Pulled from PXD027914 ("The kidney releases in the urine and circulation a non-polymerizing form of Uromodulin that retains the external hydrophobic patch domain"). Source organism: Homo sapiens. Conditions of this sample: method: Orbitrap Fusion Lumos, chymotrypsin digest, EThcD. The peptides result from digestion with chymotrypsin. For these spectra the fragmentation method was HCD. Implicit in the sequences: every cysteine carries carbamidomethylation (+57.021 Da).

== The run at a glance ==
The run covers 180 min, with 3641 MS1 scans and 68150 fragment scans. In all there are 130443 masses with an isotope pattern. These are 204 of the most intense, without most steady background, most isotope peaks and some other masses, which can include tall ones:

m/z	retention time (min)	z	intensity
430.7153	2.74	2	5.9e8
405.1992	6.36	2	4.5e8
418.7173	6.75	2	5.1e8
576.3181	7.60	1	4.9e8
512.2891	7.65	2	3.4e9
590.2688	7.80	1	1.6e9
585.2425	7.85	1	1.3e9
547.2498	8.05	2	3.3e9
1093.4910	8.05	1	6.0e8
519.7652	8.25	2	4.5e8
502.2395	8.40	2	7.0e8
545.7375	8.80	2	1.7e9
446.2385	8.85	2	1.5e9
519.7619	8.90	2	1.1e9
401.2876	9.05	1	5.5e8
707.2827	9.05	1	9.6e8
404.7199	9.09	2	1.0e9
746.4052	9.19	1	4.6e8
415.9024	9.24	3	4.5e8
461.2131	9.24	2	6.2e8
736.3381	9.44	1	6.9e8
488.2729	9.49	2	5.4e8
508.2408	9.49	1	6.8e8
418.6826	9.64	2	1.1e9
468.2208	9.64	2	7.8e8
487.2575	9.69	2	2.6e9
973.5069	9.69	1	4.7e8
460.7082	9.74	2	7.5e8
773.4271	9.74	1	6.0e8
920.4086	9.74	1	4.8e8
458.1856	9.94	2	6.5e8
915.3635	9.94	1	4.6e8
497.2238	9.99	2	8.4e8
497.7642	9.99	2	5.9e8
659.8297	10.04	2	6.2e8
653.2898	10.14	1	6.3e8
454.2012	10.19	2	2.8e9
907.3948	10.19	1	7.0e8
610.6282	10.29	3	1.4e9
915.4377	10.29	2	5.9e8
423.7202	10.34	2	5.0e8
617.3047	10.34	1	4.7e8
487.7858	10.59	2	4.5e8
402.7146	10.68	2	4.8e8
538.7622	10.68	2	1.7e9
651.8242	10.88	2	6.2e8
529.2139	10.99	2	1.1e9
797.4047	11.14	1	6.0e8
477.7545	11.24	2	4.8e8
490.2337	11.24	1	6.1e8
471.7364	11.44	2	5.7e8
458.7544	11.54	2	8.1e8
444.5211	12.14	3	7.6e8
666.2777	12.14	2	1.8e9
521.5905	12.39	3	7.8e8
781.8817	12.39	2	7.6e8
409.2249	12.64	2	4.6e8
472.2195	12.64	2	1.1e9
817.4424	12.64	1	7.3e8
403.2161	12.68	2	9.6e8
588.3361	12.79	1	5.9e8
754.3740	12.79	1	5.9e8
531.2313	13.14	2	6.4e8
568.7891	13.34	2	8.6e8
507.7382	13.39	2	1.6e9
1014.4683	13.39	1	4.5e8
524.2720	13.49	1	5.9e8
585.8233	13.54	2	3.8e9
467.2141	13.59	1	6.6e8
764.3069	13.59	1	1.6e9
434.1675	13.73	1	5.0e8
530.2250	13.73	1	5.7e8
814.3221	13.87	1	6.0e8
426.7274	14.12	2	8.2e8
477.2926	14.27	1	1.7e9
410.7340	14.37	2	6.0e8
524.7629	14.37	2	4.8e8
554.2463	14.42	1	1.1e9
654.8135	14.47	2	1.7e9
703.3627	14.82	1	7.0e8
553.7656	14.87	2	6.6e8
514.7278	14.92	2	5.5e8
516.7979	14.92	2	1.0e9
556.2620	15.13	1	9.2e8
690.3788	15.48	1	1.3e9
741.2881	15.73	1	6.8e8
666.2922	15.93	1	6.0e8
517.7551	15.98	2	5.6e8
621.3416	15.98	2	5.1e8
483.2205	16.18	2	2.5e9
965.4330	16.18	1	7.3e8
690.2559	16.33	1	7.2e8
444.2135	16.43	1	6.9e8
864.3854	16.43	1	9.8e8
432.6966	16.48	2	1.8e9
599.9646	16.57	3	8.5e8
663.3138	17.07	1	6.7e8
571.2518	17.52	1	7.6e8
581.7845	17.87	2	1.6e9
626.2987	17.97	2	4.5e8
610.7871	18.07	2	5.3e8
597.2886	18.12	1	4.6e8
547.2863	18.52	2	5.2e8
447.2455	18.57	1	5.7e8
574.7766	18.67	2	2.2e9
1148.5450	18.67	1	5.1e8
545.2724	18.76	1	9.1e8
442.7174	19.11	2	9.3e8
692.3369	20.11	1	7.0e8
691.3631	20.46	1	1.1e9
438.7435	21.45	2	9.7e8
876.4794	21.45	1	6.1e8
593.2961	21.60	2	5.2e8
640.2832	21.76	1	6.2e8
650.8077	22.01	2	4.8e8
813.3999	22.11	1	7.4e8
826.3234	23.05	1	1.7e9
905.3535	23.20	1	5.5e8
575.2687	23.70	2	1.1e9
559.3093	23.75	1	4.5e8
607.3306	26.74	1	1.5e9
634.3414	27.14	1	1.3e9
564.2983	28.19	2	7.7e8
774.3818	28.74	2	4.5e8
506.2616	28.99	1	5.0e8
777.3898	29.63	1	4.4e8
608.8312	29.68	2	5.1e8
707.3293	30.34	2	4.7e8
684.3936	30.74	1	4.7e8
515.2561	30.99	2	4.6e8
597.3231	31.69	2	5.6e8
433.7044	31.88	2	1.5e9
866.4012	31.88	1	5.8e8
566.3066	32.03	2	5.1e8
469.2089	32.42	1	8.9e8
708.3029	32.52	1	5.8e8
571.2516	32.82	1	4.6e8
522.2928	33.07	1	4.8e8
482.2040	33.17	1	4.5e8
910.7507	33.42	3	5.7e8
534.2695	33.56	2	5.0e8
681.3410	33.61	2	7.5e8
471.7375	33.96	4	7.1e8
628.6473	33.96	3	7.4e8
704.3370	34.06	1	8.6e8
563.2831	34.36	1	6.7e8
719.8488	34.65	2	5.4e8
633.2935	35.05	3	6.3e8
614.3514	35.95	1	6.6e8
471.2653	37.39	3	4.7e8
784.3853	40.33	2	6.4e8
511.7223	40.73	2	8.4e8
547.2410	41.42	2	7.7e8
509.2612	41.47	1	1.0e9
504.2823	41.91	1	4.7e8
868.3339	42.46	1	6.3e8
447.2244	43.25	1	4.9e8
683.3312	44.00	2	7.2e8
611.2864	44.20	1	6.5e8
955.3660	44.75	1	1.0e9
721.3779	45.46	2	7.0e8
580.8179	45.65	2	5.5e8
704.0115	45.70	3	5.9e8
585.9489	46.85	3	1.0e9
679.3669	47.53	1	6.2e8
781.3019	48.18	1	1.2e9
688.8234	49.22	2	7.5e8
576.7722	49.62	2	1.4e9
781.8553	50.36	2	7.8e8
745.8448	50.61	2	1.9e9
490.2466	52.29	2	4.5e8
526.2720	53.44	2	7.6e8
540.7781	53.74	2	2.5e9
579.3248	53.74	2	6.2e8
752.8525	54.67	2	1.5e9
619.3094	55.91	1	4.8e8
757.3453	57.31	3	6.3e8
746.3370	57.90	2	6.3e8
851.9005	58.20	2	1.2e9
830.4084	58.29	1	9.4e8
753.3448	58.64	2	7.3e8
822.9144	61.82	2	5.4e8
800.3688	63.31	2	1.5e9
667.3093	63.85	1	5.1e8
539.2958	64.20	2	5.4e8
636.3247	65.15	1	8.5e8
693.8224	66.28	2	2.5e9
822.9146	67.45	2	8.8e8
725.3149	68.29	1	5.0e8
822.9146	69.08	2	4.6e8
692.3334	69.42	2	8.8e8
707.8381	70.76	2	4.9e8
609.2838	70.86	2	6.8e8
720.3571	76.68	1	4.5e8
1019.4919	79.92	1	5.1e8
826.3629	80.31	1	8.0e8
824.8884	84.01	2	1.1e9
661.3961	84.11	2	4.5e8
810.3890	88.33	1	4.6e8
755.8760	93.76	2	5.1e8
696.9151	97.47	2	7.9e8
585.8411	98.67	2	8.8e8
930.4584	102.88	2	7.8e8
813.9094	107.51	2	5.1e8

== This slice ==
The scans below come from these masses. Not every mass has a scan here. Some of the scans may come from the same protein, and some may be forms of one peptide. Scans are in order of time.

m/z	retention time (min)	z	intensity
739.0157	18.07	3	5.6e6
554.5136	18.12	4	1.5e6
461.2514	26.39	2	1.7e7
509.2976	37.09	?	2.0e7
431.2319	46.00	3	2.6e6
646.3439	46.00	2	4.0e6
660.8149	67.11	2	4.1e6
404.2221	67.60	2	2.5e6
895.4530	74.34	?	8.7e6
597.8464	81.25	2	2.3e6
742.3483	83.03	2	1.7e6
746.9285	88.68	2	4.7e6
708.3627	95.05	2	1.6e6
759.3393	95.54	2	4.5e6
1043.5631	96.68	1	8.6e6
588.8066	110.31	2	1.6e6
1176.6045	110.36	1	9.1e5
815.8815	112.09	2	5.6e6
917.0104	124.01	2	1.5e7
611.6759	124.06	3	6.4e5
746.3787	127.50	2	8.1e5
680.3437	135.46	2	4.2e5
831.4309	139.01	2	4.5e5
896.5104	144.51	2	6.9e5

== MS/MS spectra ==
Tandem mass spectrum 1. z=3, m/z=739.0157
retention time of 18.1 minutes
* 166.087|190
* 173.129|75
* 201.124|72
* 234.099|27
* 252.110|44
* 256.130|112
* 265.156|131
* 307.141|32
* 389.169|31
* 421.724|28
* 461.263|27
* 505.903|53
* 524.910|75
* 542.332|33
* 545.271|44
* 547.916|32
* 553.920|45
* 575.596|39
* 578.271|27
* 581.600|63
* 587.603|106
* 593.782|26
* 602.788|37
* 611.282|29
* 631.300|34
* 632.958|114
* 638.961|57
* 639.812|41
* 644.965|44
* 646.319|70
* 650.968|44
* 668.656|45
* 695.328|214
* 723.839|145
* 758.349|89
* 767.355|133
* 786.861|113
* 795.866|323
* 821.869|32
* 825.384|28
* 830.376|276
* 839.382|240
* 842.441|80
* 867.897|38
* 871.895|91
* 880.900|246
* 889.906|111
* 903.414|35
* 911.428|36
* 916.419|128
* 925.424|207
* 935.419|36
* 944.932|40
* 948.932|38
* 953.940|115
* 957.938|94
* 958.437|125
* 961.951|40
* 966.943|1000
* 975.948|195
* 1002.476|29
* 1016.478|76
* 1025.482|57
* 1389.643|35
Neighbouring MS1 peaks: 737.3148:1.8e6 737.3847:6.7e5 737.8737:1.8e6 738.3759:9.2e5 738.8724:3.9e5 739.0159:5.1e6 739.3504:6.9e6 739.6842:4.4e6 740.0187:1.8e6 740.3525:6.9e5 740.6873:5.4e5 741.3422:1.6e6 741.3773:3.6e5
Sequence: GGHHRTPVCTTGQGSGSTATVF
Probability: 99%
Fragment matches: y1 166.087, y2 265.156, b3 252.110, b4 389.169, b5 545.271, b6 646.319, b8 842.441, b8^2 421.724, b9 1002.476, b11^2 602.788, b12^2 631.300, b13 1389.643, b13^2 695.328, b14^2 723.839, b15^2 767.355, b16^2 795.866, b17^2 839.382, b18^2 889.906, b19^2 925.424, b20^2 975.948, b21^2 1025.482, b3-H2O 234.099, b11-H2O^2 593.782, b15-H2O^2 758.349, b16-H2O^2 786.861, b17-H2O^2 830.376, b18-H2O^2 880.900, b19-H2O^2 916.419, b20-H2O^2 966.943, b21-H2O^2 1016.478, internal-TV-CO 173.129, internal-TV 201.124

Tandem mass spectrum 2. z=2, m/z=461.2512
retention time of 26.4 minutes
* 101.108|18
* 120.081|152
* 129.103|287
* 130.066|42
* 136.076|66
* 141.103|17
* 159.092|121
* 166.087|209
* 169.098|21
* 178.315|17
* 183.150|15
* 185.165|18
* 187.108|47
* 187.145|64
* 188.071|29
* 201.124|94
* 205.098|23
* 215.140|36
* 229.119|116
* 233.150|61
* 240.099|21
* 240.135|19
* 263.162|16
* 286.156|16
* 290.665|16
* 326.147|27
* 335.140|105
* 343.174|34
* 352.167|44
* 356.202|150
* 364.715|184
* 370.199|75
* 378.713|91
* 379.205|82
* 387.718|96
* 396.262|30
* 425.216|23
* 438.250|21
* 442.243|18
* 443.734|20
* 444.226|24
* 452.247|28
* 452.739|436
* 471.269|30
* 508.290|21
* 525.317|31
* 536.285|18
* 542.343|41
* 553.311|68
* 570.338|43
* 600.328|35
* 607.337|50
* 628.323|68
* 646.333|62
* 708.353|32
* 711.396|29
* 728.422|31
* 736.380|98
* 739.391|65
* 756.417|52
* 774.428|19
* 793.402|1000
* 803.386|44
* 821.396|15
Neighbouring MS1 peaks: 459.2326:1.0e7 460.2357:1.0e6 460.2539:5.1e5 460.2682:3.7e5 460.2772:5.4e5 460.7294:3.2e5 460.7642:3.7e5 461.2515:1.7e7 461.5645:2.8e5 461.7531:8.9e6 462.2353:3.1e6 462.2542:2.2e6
Sequence: KGERVWF
Probability: 99%
Fragment matches: y1 166.087, y2 352.167, y4 607.337, y5 736.380, y6 793.402, b4 471.269, b5 570.338, b6 756.417, b6^2 378.713, b2-NH3 169.098, b5-NH3 553.311, b6-NH3 739.391, b6-NH3^2 370.199, a1 101.108, a5 542.343, a6 728.422, p-H2O^2 452.247, p-NH3^2 452.739, internal-VW 286.156, internal-GER 343.174, internal-GERV 442.243, Imm-F 120.081, Imm-W 159.092

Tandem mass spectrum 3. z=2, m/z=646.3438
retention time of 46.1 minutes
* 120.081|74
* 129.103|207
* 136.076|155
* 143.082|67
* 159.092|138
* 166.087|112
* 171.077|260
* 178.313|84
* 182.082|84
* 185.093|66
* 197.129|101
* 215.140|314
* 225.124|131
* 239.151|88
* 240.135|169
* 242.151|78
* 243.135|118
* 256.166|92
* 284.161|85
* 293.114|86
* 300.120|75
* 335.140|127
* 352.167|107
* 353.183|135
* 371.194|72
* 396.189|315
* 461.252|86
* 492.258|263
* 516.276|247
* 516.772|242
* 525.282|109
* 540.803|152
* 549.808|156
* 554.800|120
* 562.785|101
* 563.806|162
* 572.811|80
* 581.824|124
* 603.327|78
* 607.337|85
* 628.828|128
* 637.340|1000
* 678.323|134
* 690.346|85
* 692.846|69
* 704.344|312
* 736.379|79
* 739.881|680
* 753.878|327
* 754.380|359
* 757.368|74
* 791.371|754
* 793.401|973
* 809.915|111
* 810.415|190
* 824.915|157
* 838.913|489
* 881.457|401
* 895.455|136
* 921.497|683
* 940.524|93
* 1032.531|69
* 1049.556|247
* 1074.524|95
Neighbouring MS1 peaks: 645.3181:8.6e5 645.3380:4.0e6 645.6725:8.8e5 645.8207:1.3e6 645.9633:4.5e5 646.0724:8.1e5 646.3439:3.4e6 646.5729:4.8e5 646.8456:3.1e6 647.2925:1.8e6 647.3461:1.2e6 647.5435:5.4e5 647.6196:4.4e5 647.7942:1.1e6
Against scan 2, the neutral mass is about 370.19 Da heavier. Shared peaks include scan 2's y1, y2, y4, y5 and y6. Shifted by that mass, divided by the ion's charge: that scan's b5 to 940.524 (b8 here), b6^2 to 563.806 (b9^2 here).
Sequence: ELQKGERVWF
Probability: 99%
Fragment matches: y1 166.087, y2 352.167, y4 607.337, y5 736.379, y6 793.401, y7 921.497, y7^2 461.252, y8 1049.556, y8^2 525.282, y9^2 581.824, b2 243.135, b3 371.194, b8 940.524, b9^2 563.806, y8-NH3 1032.531, y8-H2O^2 516.276, y8-NH3^2 516.772, b2-H2O 225.124, b3-H2O 353.183, b9-H2O^2 554.800, a2 215.140, p-H2O^2 637.340, internal-LQ 242.151, Imm-F 120.081, Imm-W 159.092

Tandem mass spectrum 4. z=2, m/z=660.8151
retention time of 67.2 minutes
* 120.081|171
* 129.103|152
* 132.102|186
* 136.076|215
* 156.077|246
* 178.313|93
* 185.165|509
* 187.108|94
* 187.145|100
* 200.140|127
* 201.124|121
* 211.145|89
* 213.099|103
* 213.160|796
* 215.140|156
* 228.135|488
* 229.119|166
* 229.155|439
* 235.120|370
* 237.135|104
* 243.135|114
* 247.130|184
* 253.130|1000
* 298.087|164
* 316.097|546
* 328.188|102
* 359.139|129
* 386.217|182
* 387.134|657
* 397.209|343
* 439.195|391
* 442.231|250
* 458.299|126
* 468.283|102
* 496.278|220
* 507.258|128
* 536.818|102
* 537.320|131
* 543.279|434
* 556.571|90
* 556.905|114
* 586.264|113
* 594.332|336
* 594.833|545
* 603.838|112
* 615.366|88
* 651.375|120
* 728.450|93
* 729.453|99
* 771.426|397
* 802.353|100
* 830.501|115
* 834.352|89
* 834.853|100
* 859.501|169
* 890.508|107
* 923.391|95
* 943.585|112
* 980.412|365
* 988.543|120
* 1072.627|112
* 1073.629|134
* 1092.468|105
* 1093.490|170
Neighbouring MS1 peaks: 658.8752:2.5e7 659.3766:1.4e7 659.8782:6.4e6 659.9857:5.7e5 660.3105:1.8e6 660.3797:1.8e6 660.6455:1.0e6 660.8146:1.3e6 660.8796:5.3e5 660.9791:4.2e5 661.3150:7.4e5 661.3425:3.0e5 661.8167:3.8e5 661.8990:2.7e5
Sequence: INIGSSYFPEHG
Probability: 99%
Fragment matches: y2 213.099, y4 439.195, y5 586.264, y8 923.391, y9 980.412, y10 1093.490, b2 228.135, a2 200.140, Imm-F 120.081, Imm-Y 136.076

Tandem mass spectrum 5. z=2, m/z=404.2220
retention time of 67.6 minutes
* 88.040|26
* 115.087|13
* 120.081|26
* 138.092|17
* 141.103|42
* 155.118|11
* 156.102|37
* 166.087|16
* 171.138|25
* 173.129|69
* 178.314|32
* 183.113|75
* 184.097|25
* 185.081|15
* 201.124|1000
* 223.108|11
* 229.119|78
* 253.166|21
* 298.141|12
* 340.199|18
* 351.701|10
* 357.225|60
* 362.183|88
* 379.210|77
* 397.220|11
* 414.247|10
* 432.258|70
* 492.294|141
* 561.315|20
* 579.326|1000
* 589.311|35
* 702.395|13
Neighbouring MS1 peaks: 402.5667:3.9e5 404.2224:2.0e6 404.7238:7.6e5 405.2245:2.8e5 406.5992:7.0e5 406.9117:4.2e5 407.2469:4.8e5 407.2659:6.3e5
Sequence: VESLRGF
Probability: 50%
Also possible: DLSIRGF (25%); LDSIGRF (15%)
More than one peptide fits the precursor and some of the fragments.
Fragment matches (first sequence): y1 166.087, y2 223.108, y3 379.210, y4 492.294, y5 579.326, b2 229.119, y3-NH3 362.183, y5-H2O 561.315, b3-H2O 298.141, a2 201.124, internal-SLR 357.225, internal-SLRG 414.247, Imm-F 120.081

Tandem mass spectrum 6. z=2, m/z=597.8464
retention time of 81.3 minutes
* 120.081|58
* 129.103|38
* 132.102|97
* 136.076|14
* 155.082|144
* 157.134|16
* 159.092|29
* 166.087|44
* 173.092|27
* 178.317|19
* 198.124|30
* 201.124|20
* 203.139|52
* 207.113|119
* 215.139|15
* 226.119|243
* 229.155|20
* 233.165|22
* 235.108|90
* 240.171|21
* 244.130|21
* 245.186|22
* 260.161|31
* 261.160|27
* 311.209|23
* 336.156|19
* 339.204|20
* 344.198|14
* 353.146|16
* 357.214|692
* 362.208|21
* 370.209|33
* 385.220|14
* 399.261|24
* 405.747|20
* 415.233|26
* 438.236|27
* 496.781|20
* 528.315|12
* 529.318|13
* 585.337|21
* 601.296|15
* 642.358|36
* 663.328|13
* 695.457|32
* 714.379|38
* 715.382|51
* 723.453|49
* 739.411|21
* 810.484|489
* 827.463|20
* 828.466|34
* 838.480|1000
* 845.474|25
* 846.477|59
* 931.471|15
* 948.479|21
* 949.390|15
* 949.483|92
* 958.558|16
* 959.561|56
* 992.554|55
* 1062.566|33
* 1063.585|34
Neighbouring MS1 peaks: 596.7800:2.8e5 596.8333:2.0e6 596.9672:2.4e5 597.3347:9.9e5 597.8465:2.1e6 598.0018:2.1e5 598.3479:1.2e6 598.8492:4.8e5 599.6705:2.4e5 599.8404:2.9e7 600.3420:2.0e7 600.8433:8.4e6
Sequence: DIRVTGPVPGAL
Probability: 99%
Fragment matches: y1 132.102, y2 203.139, y3 260.161, y4 357.214, b3 385.220, b5 585.337, b6 642.358, b7 739.411, b7^2 370.209, b8 838.480, b10 992.554, b10^2 496.781, b11 1063.585, y4-H2O 339.204, a2 201.124, a8 810.484, internal-GP 155.082, internal-PGA 226.119

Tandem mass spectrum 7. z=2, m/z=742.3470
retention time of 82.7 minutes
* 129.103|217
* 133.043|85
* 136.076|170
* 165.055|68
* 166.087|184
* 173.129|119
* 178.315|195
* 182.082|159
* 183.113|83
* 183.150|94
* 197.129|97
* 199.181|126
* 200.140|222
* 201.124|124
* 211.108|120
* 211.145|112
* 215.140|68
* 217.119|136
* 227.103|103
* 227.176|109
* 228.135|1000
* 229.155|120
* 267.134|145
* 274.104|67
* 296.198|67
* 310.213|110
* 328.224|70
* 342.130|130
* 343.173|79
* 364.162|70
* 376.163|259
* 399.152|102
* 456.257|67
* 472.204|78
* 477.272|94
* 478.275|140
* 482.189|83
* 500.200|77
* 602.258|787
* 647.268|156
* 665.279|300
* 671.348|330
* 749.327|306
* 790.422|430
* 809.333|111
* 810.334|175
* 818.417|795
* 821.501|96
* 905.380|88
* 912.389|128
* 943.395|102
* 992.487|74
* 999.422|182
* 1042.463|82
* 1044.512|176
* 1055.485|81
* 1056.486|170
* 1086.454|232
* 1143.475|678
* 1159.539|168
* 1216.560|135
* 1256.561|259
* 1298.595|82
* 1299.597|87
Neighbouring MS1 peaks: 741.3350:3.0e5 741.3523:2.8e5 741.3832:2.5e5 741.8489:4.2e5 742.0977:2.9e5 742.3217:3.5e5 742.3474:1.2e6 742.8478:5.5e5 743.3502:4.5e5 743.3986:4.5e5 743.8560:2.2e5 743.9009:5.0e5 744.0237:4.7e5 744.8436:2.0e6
Relative to scan 4, this peptide measures about 163.06 Da heavier. The peaks in common include that scan's b2. Shifted by that mass: scan 4's y2 to 376.163 (y3 here), y4 to 602.258 (y5 here), y5 to 749.327 (y6 here), y8 to 1086.454 (y9 here), y9 to 1143.475 (y10 here).
Sequence: INIGSSYFPEHGY
Probability: 99%
Fragment matches: y1 182.082, y3 376.163, y5 602.258, y6 749.327, y7 912.389, y8 999.422, y9 1086.454, y10 1143.475, y11 1256.561, b2 228.135, b2-NH3 211.108, a2 200.140, internal-PEH 364.162, Imm-Y 136.076

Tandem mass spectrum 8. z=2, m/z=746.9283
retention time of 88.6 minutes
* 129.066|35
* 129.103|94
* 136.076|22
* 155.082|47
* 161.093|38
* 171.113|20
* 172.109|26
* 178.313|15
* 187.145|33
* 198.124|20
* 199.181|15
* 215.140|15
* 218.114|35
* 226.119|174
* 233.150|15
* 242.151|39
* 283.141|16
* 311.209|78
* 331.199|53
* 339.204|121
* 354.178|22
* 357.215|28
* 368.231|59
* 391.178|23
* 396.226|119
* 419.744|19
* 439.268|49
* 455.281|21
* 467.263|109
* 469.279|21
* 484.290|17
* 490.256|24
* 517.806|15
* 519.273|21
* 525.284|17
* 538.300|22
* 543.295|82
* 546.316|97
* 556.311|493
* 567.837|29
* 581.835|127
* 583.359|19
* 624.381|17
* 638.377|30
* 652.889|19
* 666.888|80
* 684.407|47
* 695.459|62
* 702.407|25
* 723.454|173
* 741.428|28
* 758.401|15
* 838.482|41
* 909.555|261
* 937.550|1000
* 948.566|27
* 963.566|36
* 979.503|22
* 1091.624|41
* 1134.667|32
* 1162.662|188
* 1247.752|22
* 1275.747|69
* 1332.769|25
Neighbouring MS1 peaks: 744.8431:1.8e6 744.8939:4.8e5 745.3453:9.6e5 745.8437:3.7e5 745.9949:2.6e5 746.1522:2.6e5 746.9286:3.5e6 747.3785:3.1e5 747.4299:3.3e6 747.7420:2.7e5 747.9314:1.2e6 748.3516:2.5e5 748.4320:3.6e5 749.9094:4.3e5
Sequence: VDIRVTGPVPGALGAA
Probability: 99%
Fragment matches: y2 161.093, y3 218.114, y4 331.199, y7 556.311, b4 484.290, b5 583.359, b6 684.407, b7 741.428, b8 838.482, b8^2 419.744, b9 937.550, b9^2 469.279, b10^2 517.806, b11 1091.624, b11^2 546.316, b12 1162.662, b12^2 581.835, b13 1275.747, b13^2 638.377, b14 1332.769, b14^2 666.888, b15^2 702.407, b4-NH3 467.263, a9 909.555, a12 1134.667, a13 1247.752, internal-GA 129.066, internal-GP 155.082, internal-LG 171.113, internal-PGA 226.119, internal-GAL 242.151, internal-PGAL 339.204, internal-PGALG 396.226

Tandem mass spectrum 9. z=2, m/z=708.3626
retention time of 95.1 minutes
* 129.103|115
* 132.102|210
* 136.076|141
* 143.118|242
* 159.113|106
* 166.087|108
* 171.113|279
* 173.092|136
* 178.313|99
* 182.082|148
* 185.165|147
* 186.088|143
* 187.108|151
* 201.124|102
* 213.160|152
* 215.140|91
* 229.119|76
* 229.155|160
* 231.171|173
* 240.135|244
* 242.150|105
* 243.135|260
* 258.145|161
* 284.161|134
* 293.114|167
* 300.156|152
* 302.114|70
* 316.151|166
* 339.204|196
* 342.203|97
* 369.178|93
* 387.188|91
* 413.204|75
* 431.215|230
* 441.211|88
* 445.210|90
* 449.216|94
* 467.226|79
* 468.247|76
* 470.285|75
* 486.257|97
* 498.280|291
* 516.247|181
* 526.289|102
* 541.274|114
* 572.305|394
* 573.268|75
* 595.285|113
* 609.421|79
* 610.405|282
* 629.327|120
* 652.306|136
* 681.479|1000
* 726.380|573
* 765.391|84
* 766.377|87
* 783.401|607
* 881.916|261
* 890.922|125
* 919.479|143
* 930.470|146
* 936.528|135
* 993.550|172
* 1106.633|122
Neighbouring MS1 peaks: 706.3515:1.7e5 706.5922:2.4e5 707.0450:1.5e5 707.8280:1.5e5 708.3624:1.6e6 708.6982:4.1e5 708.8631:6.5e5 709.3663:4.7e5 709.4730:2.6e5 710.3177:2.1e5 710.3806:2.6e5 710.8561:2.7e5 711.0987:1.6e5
Sequence: AVSVEFGPGPGTGQL
Probability: 98%
Fragment matches: y1 132.102, y6 572.305, y7 629.327, y8 726.380, y9 783.401, y10 930.470, b2 171.113, b3 258.145, b5 486.257, y2-H2O 242.150, y2-NH3 243.135, y3-NH3 300.156, y9-H2O 765.391, y9-NH3 766.377, b3-H2O 240.135, b4-H2O 339.204, b5-H2O 468.247, a2 143.118, internal-SVE 316.151, internal-PGTGQ 441.211, internal-PGPGTG 467.226

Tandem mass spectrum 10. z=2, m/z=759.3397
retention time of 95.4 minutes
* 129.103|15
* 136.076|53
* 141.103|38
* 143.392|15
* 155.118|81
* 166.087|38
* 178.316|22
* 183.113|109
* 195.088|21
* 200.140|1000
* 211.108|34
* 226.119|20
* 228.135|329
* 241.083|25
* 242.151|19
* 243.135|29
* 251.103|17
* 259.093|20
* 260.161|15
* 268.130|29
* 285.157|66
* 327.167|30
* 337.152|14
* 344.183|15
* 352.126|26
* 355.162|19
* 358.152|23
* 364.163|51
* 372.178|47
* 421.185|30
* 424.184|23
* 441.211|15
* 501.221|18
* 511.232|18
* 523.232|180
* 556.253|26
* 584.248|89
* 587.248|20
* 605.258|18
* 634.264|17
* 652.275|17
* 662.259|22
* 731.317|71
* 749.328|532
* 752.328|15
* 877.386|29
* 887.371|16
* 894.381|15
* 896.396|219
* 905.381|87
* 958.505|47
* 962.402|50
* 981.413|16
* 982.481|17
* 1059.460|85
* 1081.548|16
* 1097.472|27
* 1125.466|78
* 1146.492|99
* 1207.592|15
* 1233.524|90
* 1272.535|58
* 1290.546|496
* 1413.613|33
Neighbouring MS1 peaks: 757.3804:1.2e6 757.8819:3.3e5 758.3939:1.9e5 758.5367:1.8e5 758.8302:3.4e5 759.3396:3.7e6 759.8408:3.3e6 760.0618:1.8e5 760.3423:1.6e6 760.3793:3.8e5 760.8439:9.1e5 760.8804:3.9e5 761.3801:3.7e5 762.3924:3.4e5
Sequence: NIGSSYFPEHGYF
Probability: 99%
Fragment matches: y1 166.087, y4 523.232, y5 652.275, y6 749.328, y7 896.396, y8 1059.460, y9 1146.492, y10 1233.524, y11 1290.546, b2 228.135, b3 285.157, y5-H2O 634.264, y6-H2O 731.317, y11-H2O 1272.535, b2-NH3 211.108, b3-NH3 268.130, b4-NH3 355.162, b5-H2O 441.211, b6-NH3 605.258, b7-NH3 752.328, a2 200.140, internal-HG 195.088, internal-SY 251.103, internal-HGY 358.152, internal-PEH 364.163, internal-PEHG 421.185, internal-FPEH 511.232, internal-PEHGY 584.248, Imm-Y 136.076

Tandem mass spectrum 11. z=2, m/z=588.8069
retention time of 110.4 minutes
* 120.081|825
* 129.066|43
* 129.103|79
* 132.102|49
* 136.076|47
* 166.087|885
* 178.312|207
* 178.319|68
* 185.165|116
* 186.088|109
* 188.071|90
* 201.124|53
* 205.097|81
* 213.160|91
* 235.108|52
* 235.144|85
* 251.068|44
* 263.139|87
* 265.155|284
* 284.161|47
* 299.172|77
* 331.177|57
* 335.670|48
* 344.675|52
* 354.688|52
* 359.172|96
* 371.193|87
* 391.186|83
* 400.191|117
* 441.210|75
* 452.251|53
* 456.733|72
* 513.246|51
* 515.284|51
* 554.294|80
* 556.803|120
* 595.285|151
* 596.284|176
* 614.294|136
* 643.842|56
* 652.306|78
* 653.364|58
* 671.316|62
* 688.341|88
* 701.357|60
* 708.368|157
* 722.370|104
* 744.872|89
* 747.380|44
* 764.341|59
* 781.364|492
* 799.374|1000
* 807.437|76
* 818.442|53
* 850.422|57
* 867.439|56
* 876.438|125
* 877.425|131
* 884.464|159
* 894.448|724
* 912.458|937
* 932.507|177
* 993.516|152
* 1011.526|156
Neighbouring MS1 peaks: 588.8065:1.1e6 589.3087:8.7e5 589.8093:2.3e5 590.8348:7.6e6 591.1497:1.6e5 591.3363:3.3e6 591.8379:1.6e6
Sequence: FGPGPGTGQLVF
Probability: 99%
Fragment matches: y1 166.087, y2 265.155, y8 818.442, b2 205.097, b4 359.172, b6 513.246, b7 614.294, b8 671.316, b9 799.374, b10 912.458, b11 1011.526, b7-H2O 596.284, b9-H2O 781.364, b10-H2O 894.448, b11-H2O 993.516, a4 331.177, a10 884.464, internal-LV-CO 185.165, internal-GQ 186.088, internal-LV 213.160, internal-GQL 299.172, internal-PGTGQ 441.210, internal-PGTGQL 554.294, Imm-F 120.081

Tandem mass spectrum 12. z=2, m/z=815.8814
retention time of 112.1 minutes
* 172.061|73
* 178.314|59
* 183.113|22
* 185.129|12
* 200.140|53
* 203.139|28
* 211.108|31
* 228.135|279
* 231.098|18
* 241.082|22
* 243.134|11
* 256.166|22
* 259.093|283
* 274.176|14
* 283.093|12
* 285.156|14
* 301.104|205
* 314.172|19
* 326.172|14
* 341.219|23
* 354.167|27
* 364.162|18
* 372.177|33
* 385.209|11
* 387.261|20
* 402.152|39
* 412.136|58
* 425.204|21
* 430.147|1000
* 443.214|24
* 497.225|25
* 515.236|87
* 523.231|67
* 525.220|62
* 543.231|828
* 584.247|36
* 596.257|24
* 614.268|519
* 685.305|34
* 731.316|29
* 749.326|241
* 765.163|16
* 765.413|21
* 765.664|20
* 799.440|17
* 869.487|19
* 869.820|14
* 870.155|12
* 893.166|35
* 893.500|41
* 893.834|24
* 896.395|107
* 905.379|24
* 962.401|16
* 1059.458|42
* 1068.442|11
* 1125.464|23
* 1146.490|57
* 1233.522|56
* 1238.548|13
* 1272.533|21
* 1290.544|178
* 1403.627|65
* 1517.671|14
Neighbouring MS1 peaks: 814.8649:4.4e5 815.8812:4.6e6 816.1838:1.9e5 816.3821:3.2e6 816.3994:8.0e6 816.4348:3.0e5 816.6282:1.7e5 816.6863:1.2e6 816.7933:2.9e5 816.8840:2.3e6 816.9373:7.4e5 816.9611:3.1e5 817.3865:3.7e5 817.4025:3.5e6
Against scan 10, this peptide measures about 113.08 Da heavier. Recurring here: that scan's y4, y6, y7, y8, y9, y10 and y11. Moved by the same mass: scan 10's b2 to 341.219 (b3 here).
Sequence: INIGSSYFPEHGYF
Probability: 99%
Fragment matches: y4 523.231, y6 749.326, y7 896.395, y8 1059.458, y9 1146.490, y10 1233.522, y11 1290.544, y12 1403.627, y13 1517.671, b2 228.135, b3 341.219, y6-H2O 731.316, y11-H2O 1272.533, b2-NH3 211.108, a2 200.140, internal-NIG 285.156, internal-PEH 364.162, internal-PEHGY 584.247

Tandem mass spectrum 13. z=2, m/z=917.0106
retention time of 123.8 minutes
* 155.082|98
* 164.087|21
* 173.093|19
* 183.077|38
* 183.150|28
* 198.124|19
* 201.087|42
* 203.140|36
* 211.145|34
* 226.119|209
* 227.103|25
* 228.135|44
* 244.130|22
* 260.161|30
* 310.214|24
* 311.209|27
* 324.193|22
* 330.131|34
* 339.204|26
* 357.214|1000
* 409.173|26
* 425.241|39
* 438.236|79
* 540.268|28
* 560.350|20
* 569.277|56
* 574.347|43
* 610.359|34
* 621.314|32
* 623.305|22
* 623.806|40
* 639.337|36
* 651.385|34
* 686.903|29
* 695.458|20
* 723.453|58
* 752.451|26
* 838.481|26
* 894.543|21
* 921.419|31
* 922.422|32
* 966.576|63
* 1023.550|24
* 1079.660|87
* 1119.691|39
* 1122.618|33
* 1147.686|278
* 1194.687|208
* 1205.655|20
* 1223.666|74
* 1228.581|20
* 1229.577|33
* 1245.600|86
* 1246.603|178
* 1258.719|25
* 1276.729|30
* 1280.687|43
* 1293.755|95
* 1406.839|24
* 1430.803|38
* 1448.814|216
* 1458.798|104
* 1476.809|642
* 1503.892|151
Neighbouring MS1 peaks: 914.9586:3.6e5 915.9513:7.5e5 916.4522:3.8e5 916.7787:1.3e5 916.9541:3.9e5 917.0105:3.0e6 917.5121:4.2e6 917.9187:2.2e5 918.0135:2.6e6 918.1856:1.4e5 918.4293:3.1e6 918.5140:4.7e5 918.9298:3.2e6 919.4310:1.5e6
Compared with scan 6, the neutral mass is about 638.33 Da heavier. The peaks in common include that scan's y2, y3 and y4. Shifted by that mass: that scan's b3 to 1023.550 (b9 here), b5 to 1223.666 (b11 here), b6 to 1280.687 (b12 here), b8 to 1476.809 (b14 here).
Sequence: EAEPLVDIRVTGPVPGAL
Probability: 99%
Fragment matches: y2 203.140, y3 260.161, y4 357.214, y7 610.359, y10 966.576, y11 1079.660, y12 1194.687, y13 1293.755, y14 1406.839, y15 1503.892, y15^2 752.451, b2 201.087, b3 330.131, b5 540.268, b6 639.337, b9 1023.550, b10 1122.618, b11 1223.666, b12 1280.687, b14 1476.809, y4-H2O 339.204, y13-NH3 1276.729, b2-H2O 183.077, b4-H2O 409.173, b11-H2O 1205.655, b14-H2O 1458.798, a2 173.093, a14 1448.814, internal-GP 155.082, internal-PL-CO 183.150, internal-PL 211.145, internal-PGA 226.119, internal-EP 227.103, internal-PLV 310.214, internal-PLVD 425.241

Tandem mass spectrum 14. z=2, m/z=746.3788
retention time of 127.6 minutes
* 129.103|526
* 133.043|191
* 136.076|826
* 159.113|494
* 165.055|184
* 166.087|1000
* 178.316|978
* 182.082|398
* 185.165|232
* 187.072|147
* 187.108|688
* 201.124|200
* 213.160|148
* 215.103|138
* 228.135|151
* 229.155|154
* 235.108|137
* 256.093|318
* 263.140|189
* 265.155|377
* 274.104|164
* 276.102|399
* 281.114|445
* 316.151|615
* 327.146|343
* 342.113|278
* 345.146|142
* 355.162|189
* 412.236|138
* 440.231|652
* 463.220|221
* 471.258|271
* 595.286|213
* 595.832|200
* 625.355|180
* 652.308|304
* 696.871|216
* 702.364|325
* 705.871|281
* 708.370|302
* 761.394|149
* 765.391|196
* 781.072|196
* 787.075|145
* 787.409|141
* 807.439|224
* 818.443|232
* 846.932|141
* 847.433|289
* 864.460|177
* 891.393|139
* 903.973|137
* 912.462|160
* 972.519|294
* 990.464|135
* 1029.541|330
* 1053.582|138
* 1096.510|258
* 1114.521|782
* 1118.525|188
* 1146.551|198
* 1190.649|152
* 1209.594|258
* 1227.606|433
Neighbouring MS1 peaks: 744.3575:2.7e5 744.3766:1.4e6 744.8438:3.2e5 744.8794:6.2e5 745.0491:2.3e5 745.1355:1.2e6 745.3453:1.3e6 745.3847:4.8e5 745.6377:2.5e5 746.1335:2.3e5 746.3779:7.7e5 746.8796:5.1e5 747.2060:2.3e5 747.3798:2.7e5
Relative to scan 11, the neutral mass is about 315.14 Da heavier. Recurring here: scan 11's y1, y2 and y8. Moved by the same mass: that scan's b9 to 1114.521 (b12 here), b10 to 1227.606 (b13 here).
Sequence: SVEFGPGPGTGQLVF
Probability: 99%
Fragment matches: y1 166.087, y2 265.155, y8 818.443, y10 972.519, y11 1029.541, b2 187.108, b3 316.151, b4 463.220, b12 1114.521, b13 1227.606, b12-H2O 1096.510, b13-H2O 1209.594, a2 159.113

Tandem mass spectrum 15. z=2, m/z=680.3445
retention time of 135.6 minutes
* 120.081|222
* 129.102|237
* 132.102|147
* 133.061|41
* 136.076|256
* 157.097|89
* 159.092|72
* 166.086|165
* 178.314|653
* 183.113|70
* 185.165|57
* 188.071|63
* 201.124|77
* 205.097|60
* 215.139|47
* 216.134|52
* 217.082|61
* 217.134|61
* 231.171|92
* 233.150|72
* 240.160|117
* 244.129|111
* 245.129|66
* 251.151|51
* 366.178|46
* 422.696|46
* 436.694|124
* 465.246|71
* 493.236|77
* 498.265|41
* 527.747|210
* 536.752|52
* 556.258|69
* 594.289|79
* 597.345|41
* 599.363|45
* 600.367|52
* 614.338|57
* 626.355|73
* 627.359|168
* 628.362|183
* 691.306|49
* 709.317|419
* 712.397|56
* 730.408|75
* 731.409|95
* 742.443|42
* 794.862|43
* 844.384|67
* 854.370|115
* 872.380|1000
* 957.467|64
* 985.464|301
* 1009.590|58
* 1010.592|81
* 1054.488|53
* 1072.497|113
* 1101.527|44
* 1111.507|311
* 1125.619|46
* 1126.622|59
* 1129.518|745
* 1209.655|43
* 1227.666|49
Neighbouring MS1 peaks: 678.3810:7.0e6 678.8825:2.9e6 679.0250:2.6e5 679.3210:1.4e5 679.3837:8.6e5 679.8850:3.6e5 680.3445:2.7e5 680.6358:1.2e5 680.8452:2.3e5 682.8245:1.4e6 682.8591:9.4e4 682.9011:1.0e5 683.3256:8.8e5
Sequence: HLDVEDYLSGVL
Probability: 99%
Fragment matches: y1 132.102, y2 231.171, b2 251.151, b3 366.178, b4 465.246, b5 594.289, b6 709.317, b7 872.380, b7^2 436.694, b8 985.464, b8^2 493.236, b9 1072.497, b9^2 536.752, b10 1129.518, b6-H2O 691.306, b7-H2O 854.370, b9-H2O 1054.488, b9-H2O^2 527.747, b10-H2O 1111.507, b10-H2O^2 556.258, a7 844.384, a8 957.467, a10 1101.527, internal-GV-CO 129.102, internal-GV 157.097, internal-LS-H2O 183.113, internal-LS 201.124, internal-SGV 244.129, Imm-Y 136.076

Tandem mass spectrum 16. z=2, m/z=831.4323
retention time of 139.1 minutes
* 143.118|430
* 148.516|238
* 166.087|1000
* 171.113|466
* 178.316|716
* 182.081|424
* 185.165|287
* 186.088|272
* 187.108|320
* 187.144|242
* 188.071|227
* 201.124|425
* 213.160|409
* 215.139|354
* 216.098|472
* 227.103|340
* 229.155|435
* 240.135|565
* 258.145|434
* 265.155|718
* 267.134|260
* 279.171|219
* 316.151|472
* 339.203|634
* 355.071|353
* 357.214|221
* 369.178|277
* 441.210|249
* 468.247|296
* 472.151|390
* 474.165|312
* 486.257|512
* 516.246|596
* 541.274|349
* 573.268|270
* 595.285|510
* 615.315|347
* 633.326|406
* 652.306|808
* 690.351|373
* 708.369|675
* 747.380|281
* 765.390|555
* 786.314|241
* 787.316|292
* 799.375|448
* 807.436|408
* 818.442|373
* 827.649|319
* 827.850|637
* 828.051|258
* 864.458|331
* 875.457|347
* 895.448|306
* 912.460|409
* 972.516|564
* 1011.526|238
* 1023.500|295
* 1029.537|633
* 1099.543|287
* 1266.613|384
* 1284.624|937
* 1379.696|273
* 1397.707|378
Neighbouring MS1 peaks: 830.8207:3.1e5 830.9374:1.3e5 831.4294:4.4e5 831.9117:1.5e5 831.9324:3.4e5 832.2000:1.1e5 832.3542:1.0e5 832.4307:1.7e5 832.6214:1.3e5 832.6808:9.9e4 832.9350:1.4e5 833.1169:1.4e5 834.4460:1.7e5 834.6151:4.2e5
Relative to scan 14, the neutral mass is about 170.11 Da heavier. The peaks in common include that scan's y1, y2, y8, y10 and y11. Moved by the same mass: that scan's b2 to 357.214 (b4 here), b3 to 486.257 (b5 here), b4 to 633.326 (b6 here), b12 to 1284.624 (b14 here), b13 to 1397.707 (b15 here).
Sequence: AVSVEFGPGPGTGQLVF
Probability: 99%
Fragment matches: y1 166.087, y2 265.155, y8 818.442, y9 875.457, y10 972.516, y11 1029.537, b2 171.113, b3 258.145, b4 357.214, b5 486.257, b6 633.326, b7 690.351, b12 1099.543, b14 1284.624, b15 1397.707, y11-H2O 1011.526, b3-H2O 240.135, b4-H2O 339.203, b5-H2O 468.247, b6-H2O 615.315, b14-H2O 1266.613, b15-H2O 1379.696, a2 143.118, internal-LV-CO 185.165, internal-GQ 186.088, internal-VS 187.108, internal-LV 213.160, internal-GTG 216.098, internal-SVE 316.151, internal-PGTGQ 441.210

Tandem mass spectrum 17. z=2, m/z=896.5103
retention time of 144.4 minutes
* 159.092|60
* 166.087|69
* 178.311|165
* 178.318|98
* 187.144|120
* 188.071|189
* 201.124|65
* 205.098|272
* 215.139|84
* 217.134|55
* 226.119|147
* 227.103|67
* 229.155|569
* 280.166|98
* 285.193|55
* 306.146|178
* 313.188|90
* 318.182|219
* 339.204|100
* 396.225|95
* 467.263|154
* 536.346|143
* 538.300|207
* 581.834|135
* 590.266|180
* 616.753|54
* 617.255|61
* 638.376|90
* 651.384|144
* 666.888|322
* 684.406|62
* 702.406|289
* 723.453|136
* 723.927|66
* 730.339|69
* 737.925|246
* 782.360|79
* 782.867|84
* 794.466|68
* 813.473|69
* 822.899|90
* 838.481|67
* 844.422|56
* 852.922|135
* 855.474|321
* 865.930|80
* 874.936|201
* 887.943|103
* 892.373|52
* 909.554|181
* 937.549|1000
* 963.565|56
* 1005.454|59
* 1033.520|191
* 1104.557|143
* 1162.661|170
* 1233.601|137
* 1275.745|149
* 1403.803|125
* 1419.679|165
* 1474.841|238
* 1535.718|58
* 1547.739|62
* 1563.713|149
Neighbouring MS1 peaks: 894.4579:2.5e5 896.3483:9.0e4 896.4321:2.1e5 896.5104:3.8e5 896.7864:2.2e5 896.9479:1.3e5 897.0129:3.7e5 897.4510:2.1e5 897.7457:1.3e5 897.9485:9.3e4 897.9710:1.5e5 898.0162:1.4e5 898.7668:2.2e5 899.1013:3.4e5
Against scan 8, the neutral mass is about 299.16 Da heavier. The peaks in common include that scan's b8, b9, b12, b12^2, b13, b13^2, b14^2 and b15^2. Shifted by that mass: scan 8's y7 to 855.474 (y9 here).
Sequence: VDIRVTGPVPGALGAALW
Probability: 99%
Fragment matches: y1 205.098, y2 318.182, y9 855.474, b6 684.406, b8 838.481, b9 937.549, b12 1162.661, b12^2 581.834, b13 1275.745, b13^2 638.376, b14^2 666.888, b15 1403.803, b15^2 702.406, b16 1474.841, b16^2 737.925, b17^2 794.466, b4-NH3 467.263, a9 909.554, internal-VT 201.124, internal-PGA 226.119, internal-ALGA 313.188, internal-PGAL 339.204, internal-PGALG 396.225, Imm-W 159.092

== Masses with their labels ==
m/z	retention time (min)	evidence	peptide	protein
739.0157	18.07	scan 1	GGHHRTPVCTTGQGSGSTATVF	MMRN2
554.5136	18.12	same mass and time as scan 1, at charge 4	GGHHRTPVCTTGQGSGSTATVF	MMRN2
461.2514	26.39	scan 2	KGERVWF	MMRN2
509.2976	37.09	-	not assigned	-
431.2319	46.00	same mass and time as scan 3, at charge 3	ELQKGERVWF	MMRN2
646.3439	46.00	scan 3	ELQKGERVWF	MMRN2
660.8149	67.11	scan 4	INIGSSYFPEHG	MMRN2
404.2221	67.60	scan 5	VESLRGF (uncertain)	-
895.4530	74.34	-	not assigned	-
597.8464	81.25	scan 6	DIRVTGPVPGAL	MMRN2
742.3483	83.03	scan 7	INIGSSYFPEHGY	MMRN2
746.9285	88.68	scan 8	VDIRVTGPVPGALGAA	MMRN2
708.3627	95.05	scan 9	AVSVEFGPGPGTGQL	MMRN2
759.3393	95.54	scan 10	NIGSSYFPEHGYF	MMRN2
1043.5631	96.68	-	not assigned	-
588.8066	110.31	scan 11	FGPGPGTGQLVF	MMRN2
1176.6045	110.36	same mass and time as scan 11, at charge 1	FGPGPGTGQLVF	MMRN2
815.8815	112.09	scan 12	INIGSSYFPEHGYF	MMRN2
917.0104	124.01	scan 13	EAEPLVDIRVTGPVPGAL	MMRN2
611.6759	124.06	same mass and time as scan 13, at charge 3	EAEPLVDIRVTGPVPGAL	MMRN2
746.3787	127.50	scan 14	SVEFGPGPGTGQLVF	MMRN2
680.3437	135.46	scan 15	HLDVEDYLSGVL	TSN
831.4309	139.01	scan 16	AVSVEFGPGPGTGQLVF	MMRN2
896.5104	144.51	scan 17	VDIRVTGPVPGALGAALW	MMRN2

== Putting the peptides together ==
- Scans 1, 2, 3, 4, 6, 7, 8, 9, 10, 11, 12, 13, 14, 16 and 17: 15 peptides of Multimerin-2 (MMRN2, Q9H8L6). These scans cover residues 798-820, 849-862, 873-911 and 915-924 of its 949 residues.